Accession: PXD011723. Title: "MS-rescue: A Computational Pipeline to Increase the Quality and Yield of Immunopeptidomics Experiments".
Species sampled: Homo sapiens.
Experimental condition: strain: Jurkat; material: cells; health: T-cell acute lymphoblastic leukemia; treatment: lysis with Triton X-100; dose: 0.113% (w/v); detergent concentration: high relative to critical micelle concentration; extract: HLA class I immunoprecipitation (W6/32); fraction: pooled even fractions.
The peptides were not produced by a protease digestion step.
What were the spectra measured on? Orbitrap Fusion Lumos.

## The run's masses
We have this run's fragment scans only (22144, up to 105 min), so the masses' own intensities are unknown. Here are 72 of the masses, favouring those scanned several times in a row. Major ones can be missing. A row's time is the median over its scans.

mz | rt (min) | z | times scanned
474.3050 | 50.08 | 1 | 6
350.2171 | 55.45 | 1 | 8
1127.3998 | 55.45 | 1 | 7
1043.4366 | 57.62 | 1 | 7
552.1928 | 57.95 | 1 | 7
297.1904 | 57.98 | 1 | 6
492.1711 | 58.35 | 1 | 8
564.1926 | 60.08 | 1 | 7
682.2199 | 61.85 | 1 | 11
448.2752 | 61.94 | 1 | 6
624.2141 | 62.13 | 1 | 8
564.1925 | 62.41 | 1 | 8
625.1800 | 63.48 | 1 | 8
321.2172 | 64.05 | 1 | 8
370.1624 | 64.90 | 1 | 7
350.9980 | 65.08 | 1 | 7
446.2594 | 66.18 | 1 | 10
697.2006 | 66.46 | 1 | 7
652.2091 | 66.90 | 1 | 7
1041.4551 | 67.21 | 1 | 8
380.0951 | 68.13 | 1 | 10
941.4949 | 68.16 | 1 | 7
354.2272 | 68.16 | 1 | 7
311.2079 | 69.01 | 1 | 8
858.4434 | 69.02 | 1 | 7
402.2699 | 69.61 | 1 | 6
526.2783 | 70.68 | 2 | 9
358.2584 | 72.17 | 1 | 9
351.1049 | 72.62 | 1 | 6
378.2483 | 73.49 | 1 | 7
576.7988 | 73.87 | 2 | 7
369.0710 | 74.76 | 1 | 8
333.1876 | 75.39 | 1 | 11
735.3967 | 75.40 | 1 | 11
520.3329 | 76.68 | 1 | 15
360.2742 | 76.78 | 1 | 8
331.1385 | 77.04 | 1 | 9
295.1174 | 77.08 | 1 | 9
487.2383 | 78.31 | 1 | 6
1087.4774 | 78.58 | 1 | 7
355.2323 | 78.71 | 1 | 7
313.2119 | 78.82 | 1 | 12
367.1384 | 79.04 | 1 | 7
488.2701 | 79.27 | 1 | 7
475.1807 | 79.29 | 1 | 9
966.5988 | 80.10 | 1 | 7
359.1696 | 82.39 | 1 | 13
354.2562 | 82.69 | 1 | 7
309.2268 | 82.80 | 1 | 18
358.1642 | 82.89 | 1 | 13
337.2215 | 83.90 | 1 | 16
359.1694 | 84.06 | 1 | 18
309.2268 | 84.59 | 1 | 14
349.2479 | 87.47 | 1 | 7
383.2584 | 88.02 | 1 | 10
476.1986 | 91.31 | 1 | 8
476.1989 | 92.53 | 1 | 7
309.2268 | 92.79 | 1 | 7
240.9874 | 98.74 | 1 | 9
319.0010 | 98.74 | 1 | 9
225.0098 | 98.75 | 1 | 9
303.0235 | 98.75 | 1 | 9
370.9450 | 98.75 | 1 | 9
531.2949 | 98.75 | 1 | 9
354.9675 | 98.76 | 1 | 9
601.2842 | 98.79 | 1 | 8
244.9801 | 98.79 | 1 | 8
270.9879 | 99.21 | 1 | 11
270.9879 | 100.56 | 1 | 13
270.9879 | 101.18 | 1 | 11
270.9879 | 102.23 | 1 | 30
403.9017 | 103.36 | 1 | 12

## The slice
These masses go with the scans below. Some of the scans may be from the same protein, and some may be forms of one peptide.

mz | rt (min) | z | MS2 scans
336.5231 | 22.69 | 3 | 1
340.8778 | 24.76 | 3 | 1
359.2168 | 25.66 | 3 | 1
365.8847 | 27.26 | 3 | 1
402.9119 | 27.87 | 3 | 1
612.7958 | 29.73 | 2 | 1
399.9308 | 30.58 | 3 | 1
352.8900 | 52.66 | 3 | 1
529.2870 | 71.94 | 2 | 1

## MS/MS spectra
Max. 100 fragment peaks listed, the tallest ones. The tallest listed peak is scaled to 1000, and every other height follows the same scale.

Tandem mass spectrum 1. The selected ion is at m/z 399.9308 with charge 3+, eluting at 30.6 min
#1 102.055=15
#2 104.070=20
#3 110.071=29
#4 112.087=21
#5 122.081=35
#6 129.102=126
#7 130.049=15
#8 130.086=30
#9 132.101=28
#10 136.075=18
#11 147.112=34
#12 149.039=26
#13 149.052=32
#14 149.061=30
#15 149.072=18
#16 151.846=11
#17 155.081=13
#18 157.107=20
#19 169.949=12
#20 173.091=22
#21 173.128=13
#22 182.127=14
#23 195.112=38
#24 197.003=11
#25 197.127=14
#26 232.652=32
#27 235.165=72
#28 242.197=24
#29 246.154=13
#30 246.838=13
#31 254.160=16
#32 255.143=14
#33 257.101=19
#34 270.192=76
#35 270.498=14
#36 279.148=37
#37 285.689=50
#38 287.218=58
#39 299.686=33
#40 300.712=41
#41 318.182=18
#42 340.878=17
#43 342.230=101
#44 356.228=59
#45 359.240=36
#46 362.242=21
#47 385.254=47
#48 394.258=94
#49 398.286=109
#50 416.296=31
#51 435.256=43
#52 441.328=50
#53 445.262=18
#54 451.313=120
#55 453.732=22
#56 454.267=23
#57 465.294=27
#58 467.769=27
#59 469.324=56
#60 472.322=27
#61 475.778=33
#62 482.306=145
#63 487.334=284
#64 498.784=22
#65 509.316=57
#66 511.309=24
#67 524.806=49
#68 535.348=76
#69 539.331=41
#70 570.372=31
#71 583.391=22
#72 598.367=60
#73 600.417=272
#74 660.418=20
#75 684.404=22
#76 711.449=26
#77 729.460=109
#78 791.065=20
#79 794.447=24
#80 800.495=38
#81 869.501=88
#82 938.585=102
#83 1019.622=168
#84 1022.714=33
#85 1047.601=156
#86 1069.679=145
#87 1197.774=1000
First choice: RLKAELARLK (confident, 99%)
Protein: 28S rRNA (cytosine-C(5))-methyltransferase (NSUN5, Q96P11)
Fragment matches: 147.112 -> y1 | 416.296 -> y3 | 487.334 -> y4 | 600.417 -> y5 | 300.712 -> y5(2+) | 729.460 -> y6 | 800.495 -> y7 | 270.192 -> b2 | 398.286 -> b3 | 469.324 -> b4 | 235.165 -> b4(2+) | 598.367 -> b5 | 299.686 -> b5(2+) | 711.449 -> b6 | 356.228 -> b6(2+) | 938.585 -> b8 | 129.102 -> y1-18 | 130.086 -> y1-17 | 583.391 -> y5-17 | 451.313 -> b4-18 | 242.197 -> a2 | 441.328 -> a4 | 570.372 -> a5 | 394.258 -> prec-17(3+) | 1197.774 -> prec | 102.055 -> imm(E) | 112.087 -> imm(R-17)

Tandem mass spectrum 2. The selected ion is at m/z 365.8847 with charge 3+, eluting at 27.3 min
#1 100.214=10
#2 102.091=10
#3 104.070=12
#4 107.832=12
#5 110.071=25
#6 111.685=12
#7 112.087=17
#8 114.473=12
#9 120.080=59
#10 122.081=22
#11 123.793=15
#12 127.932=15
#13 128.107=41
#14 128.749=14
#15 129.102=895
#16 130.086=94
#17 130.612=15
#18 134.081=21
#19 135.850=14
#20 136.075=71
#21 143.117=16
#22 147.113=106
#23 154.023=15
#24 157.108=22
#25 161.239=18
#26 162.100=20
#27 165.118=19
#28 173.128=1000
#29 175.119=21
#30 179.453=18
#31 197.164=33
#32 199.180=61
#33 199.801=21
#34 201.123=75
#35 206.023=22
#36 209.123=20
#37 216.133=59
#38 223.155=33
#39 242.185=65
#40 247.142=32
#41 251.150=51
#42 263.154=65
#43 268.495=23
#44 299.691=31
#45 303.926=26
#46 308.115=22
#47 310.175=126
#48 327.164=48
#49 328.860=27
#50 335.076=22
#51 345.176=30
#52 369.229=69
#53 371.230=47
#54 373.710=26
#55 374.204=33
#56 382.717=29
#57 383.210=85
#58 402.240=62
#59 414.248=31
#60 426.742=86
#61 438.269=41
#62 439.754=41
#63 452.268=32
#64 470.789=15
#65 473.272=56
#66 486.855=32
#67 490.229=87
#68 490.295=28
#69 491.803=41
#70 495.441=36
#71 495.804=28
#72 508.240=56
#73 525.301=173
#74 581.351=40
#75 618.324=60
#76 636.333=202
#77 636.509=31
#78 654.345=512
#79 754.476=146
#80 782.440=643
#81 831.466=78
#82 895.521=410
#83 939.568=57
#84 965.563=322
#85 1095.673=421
First choice: SILKESKYK (confident, 99%)
Protein: Dipeptidyl peptidase 8 (DPP8, Q6V1X1)
Fragment matches: 147.113 -> y1 | 310.175 -> y2 | 438.269 -> y3 | 525.301 -> y4 | 263.154 -> y4(2+) | 654.345 -> y5 | 782.440 -> y6 | 895.521 -> y7 | 201.123 -> b2 | 129.102 -> y1-18 | 130.086 -> y1-17 | 636.333 -> y5-18 | 382.717 -> y6-18(2+) | 383.210 -> y6-17(2+) | 439.754 -> y7-17(2+) | 495.804 -> y8-18(2+) | 173.128 -> a2 | 216.133 -> int SK | 242.185 -> int LK | 327.164 -> int KES-18 | 345.176 -> int KES | 371.230 -> int LKE | 473.272 -> int KESK | 508.240 -> int ESKY | 136.075 -> imm(Y)

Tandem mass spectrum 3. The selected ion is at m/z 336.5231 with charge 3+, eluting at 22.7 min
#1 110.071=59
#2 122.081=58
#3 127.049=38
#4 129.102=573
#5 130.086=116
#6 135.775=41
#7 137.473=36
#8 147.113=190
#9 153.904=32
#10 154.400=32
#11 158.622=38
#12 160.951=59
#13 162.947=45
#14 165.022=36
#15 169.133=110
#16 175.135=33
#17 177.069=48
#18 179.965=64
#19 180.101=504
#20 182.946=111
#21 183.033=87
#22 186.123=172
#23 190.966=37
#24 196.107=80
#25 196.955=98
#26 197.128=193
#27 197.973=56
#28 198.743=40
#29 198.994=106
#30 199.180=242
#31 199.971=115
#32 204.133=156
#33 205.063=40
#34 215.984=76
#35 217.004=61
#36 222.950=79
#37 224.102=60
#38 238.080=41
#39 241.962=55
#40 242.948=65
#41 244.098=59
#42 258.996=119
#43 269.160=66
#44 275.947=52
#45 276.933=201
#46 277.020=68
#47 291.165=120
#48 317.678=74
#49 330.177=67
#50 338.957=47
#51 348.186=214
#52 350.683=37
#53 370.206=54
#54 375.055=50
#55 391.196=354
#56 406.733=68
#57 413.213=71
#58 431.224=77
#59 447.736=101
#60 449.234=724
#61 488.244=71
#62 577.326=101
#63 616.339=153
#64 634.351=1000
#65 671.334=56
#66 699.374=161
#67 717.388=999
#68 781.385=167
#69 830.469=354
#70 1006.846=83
First choice: ILM(ox)GKTGSGK (confident, 99%)
Protein: GTPase IMAP family member 6 (GIMAP6, Q6P9H5)
Fragment matches: 147.113 -> y1 | 204.133 -> y2 | 291.165 -> y3 | 348.186 -> y4 | 449.234 -> y5 | 577.326 -> y6 | 634.351 -> y7 | 317.678 -> y7(2+) | 781.385 -> y8 | 391.196 -> y8(2+) | 447.736 -> y9(2+) | 431.224 -> b4 | 717.388 -> b7 | 129.102 -> y1-18 | 130.086 -> y1-17 | 186.123 -> y2-18 | 330.177 -> y4-18 | 616.339 -> y7-18 | 830.469 -> y9-64 | 699.374 -> b7-18 | 350.683 -> b7-17(2+) | 199.180 -> a2 | 177.069 -> int M(ox)G-28 | 205.063 -> int M(ox)G

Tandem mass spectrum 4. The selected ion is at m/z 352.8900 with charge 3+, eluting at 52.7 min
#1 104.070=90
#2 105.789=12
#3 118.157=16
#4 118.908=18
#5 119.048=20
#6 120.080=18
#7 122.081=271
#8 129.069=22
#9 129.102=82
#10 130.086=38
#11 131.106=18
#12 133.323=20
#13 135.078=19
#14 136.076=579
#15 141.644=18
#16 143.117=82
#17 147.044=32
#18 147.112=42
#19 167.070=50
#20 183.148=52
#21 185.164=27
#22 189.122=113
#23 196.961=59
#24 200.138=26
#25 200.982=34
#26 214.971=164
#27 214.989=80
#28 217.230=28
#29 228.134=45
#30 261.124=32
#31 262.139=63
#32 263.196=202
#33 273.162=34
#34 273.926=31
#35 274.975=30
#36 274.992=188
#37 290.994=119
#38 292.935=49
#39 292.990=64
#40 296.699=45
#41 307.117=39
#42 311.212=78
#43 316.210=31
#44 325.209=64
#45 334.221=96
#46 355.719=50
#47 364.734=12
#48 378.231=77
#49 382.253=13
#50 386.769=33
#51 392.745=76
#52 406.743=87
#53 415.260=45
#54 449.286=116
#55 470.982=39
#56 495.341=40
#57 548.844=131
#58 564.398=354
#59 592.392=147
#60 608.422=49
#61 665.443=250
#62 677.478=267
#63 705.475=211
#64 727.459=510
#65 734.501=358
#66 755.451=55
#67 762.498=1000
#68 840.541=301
First choice: unknown

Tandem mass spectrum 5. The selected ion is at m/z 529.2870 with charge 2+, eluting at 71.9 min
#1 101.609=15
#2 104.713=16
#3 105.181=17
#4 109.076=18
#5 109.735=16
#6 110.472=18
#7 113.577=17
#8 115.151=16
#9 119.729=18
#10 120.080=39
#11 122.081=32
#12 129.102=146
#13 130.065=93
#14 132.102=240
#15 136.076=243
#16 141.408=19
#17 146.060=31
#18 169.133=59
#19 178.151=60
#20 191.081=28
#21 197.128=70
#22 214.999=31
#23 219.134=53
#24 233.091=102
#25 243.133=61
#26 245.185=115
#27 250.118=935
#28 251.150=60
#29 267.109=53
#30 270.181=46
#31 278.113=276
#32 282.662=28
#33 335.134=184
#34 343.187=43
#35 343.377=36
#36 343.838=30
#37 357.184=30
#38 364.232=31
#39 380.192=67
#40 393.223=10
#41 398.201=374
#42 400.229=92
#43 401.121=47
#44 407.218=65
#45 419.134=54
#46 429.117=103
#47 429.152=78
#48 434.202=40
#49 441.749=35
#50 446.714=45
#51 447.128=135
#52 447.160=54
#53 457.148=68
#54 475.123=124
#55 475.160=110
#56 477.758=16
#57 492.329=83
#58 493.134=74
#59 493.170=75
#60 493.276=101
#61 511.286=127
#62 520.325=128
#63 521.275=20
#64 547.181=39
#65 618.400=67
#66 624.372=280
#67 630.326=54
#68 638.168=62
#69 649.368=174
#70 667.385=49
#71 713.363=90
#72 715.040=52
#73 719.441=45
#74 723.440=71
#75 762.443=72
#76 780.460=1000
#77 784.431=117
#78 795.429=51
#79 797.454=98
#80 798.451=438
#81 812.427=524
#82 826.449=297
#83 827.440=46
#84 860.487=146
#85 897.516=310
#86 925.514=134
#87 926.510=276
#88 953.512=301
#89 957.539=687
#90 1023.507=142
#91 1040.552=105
First choice: NYGVLLHEL (confident, 99%)
Protein: 2-oxoglutarate and iron-dependent oxygenase domain-containing protein 2 (OGFOD2, Q6N063)
Fragment matches: 132.102 -> y1 | 398.201 -> y3 | 511.286 -> y4 | 624.372 -> y5 | 723.440 -> y6 | 780.460 -> y7 | 278.113 -> b2 | 335.134 -> b3 | 434.202 -> b4 | 243.133 -> y2-18 | 380.192 -> y3-18 | 493.276 -> y4-18 | 762.443 -> y7-18 | 925.514 -> y8-18 | 250.118 -> a2 | 270.181 -> int GVL | 364.232 -> int LLH | 136.076 -> imm(Y)

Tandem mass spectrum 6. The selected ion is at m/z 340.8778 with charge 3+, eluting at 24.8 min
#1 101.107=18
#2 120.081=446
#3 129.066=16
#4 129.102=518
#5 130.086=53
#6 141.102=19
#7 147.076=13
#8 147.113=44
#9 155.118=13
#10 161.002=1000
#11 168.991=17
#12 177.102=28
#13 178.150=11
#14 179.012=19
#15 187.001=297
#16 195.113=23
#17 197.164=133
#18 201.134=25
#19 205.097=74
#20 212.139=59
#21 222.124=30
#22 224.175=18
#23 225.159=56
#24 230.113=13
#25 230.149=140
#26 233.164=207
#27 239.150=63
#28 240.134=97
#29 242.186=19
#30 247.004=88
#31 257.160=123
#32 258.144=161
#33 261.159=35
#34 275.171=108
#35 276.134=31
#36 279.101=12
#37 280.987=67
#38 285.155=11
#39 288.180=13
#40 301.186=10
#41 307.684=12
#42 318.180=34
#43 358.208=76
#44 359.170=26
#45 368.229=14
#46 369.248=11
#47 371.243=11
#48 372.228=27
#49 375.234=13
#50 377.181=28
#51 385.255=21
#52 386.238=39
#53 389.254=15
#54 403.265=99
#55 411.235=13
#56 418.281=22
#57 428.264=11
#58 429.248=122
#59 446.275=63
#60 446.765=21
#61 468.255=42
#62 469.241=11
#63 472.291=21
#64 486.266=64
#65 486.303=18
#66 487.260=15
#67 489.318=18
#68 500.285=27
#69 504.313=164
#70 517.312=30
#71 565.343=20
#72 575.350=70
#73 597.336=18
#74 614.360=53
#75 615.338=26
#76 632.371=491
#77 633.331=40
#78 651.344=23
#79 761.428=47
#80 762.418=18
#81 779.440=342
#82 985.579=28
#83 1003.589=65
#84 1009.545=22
First choice: KLFPFLQK (fairly confident, 90%); or KIFVSGKSGV-(amid) (doubtful, 5%)
Fragment matches (top candidate): 147.113 -> y1 | 275.171 -> y2 | 632.371 -> y5 | 779.440 -> y6 | 446.765 -> y7(2+) | 242.186 -> b2 | 389.254 -> b3 | 486.303 -> b4 | 129.102 -> y1-18 | 130.086 -> y1-17 | 257.160 -> y2-18 | 258.144 -> y2-17 | 517.312 -> y4-18 | 615.338 -> y5-17 | 762.418 -> y6-17 | 224.175 -> b2-18 | 225.159 -> b2-17 | 371.243 -> b3-18 | 372.228 -> b3-17 | 429.248 -> b7-17(2+) | 101.107 -> a1 | 486.266 -> int PFLQ | 120.081 -> imm(F)

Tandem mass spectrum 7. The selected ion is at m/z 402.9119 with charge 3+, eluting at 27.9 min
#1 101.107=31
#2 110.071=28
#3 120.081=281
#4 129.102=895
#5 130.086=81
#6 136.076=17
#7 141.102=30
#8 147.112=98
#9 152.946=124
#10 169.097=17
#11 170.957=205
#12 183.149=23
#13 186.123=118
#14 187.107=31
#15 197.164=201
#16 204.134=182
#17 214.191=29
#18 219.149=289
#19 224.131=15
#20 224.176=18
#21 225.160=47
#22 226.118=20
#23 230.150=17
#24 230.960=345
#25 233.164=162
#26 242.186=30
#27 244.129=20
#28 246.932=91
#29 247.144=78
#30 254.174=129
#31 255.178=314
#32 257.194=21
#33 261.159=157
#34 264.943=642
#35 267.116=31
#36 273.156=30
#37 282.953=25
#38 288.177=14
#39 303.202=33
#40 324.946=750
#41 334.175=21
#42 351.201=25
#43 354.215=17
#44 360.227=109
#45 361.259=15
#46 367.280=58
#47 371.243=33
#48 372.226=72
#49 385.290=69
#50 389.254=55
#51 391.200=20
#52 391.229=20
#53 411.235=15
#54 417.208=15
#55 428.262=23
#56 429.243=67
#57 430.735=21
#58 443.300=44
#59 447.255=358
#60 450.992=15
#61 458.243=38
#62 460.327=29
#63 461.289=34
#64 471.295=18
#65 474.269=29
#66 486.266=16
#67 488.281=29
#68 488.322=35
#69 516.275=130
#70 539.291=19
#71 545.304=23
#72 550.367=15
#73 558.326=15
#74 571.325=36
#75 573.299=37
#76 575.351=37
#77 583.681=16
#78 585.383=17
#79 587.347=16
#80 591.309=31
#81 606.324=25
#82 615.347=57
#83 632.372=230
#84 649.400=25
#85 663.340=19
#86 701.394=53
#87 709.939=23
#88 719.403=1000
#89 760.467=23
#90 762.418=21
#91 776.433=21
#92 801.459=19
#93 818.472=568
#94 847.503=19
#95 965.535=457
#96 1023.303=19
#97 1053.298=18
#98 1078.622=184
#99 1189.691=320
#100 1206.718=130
First choice: KIFVSGKSGVGK (confident, 99%)
Protein: Ciliogenesis and planar polarity effector 2 (CPLANE2, Q9BU20)
Fragment matches: 147.112 -> y1 | 204.134 -> y2 | 303.202 -> y3 | 360.227 -> y4 | 447.255 -> y5 | 224.131 -> y5(2+) | 719.403 -> y8 | 818.472 -> y9 | 965.535 -> y10 | 1078.622 -> y11 | 242.186 -> b2 | 389.254 -> b3 | 488.322 -> b4 | 575.351 -> b5 | 288.177 -> b5(2+) | 632.372 -> b6 | 760.467 -> b7 | 847.503 -> b8 | 129.102 -> y1-18 | 130.086 -> y1-17 | 187.107 -> y2-17 | 429.243 -> y5-18 | 701.394 -> y8-18 | 351.201 -> y8-18(2+) | 474.269 -> y10-18(2+) | 224.176 -> b2-18 | 225.160 -> b2-17 | 371.243 -> b3-18 | 372.226 -> b3-17 | 186.123 -> b3-18(2+) | 471.295 -> b4-17 | 558.326 -> b5-17 | 615.347 -> b6-17 | 101.107 -> a1 | 214.191 -> a2 | 361.259 -> a3 | 460.327 -> a4 | 1206.718 -> prec | 219.149 -> int FV-28 | 226.118 -> int VSG-18 | 233.164 -> int IF-28 | 244.129 -> int VSG | 247.144 -> int FV | 261.159 -> int IF | 273.156 -> int SGK | 334.175 -> int FVS | 120.081 -> imm(F)

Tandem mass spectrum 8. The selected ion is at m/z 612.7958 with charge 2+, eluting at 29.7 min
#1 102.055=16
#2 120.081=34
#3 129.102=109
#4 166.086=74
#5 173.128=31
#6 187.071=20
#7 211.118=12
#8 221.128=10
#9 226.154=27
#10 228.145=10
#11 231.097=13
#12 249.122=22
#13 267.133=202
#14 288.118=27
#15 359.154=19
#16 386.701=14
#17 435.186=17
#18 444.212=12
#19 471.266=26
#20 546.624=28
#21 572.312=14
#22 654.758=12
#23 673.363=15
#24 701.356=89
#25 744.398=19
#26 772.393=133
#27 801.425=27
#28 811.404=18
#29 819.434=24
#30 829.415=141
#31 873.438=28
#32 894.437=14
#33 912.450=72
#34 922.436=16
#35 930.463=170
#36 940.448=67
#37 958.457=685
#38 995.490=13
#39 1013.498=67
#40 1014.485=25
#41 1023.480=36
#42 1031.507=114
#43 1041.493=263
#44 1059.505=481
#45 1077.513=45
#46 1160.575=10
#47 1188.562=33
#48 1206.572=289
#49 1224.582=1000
First choice: ARKDTEAGETF (confident, 99%)
Protein: Replication factor C subunit 1 (RFC1, P35251)
Fragment matches: 166.086 -> y1 | 267.133 -> y2 | 228.145 -> b2 | 471.266 -> b4 | 572.312 -> b5 | 701.356 -> b6 | 772.393 -> b7 | 386.701 -> b7(2+) | 829.415 -> b8 | 958.457 -> b9 | 1059.505 -> b10 | 249.122 -> y2-18 | 435.186 -> y4-18 | 211.118 -> b2-17 | 811.404 -> b8-18 | 940.448 -> b9-18 | 1041.493 -> b10-18 | 673.363 -> a6 | 744.398 -> a7 | 801.425 -> a8 | 930.463 -> a9 | 1031.507 -> a10 | 1224.582 -> prec | 187.071 -> int GE | 231.097 -> int TE | 288.118 -> int GET | 359.154 -> int TEAG | 102.055 -> imm(E) | 120.081 -> imm(F)

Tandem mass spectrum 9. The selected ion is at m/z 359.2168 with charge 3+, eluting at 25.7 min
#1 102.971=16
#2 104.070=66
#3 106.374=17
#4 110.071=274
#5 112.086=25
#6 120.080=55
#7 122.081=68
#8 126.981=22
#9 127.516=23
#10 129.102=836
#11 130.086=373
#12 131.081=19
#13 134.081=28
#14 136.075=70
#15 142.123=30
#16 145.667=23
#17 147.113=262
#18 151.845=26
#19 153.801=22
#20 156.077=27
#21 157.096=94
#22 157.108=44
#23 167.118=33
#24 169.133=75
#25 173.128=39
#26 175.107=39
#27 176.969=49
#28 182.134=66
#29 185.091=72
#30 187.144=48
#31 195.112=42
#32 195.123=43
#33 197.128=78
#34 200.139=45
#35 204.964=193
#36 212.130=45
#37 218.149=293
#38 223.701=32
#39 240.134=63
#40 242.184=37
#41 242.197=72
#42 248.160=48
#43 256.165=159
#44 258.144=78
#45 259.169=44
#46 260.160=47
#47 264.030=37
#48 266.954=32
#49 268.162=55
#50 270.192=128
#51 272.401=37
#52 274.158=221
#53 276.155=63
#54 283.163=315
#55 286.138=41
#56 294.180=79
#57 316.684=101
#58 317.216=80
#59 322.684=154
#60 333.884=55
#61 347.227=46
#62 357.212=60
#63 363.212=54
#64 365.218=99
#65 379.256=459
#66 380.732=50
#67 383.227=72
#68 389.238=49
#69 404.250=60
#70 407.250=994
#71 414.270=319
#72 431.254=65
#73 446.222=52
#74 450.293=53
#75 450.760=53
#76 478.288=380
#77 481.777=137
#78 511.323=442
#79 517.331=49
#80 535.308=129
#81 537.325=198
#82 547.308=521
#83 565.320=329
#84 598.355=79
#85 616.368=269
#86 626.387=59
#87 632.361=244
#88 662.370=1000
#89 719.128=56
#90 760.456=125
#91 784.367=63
First choice: ITTKDLKEK (fairly confident, 90%)
Protein: Prothymosin alpha (PTMA, P06454)
Fragment matches: 147.113 -> y1 | 276.155 -> y2 | 404.250 -> y3 | 517.331 -> y4 | 259.169 -> y4(2+) | 632.361 -> y5 | 316.684 -> y5(2+) | 760.456 -> y6 | 380.732 -> y6(2+) | 431.254 -> y7(2+) | 481.777 -> y8(2+) | 129.102 -> y1-18 | 130.086 -> y1-17 | 258.144 -> y2-18 | 197.128 -> b2-18 | 187.144 -> a2

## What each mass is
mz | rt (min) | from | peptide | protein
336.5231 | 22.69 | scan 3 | ILM(ox)GKTGSGK | GIMAP6
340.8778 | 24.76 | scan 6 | KLFPFLQK | -
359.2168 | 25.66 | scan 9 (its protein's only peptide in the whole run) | ITTKDLKEK | PTMA (rests on one peptide)
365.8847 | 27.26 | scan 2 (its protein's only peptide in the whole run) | SILKESKYK | DPP8 (rests on one peptide)
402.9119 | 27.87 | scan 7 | KIFVSGKSGVGK | CPLANE2
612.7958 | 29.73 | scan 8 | ARKDTEAGETF | RFC1
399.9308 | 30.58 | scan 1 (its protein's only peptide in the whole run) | RLKAELARLK | NSUN5 (rests on one peptide)
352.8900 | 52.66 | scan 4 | unassigned | -
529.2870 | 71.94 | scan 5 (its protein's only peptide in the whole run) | NYGVLLHEL | OGFOD2 (rests on one peptide)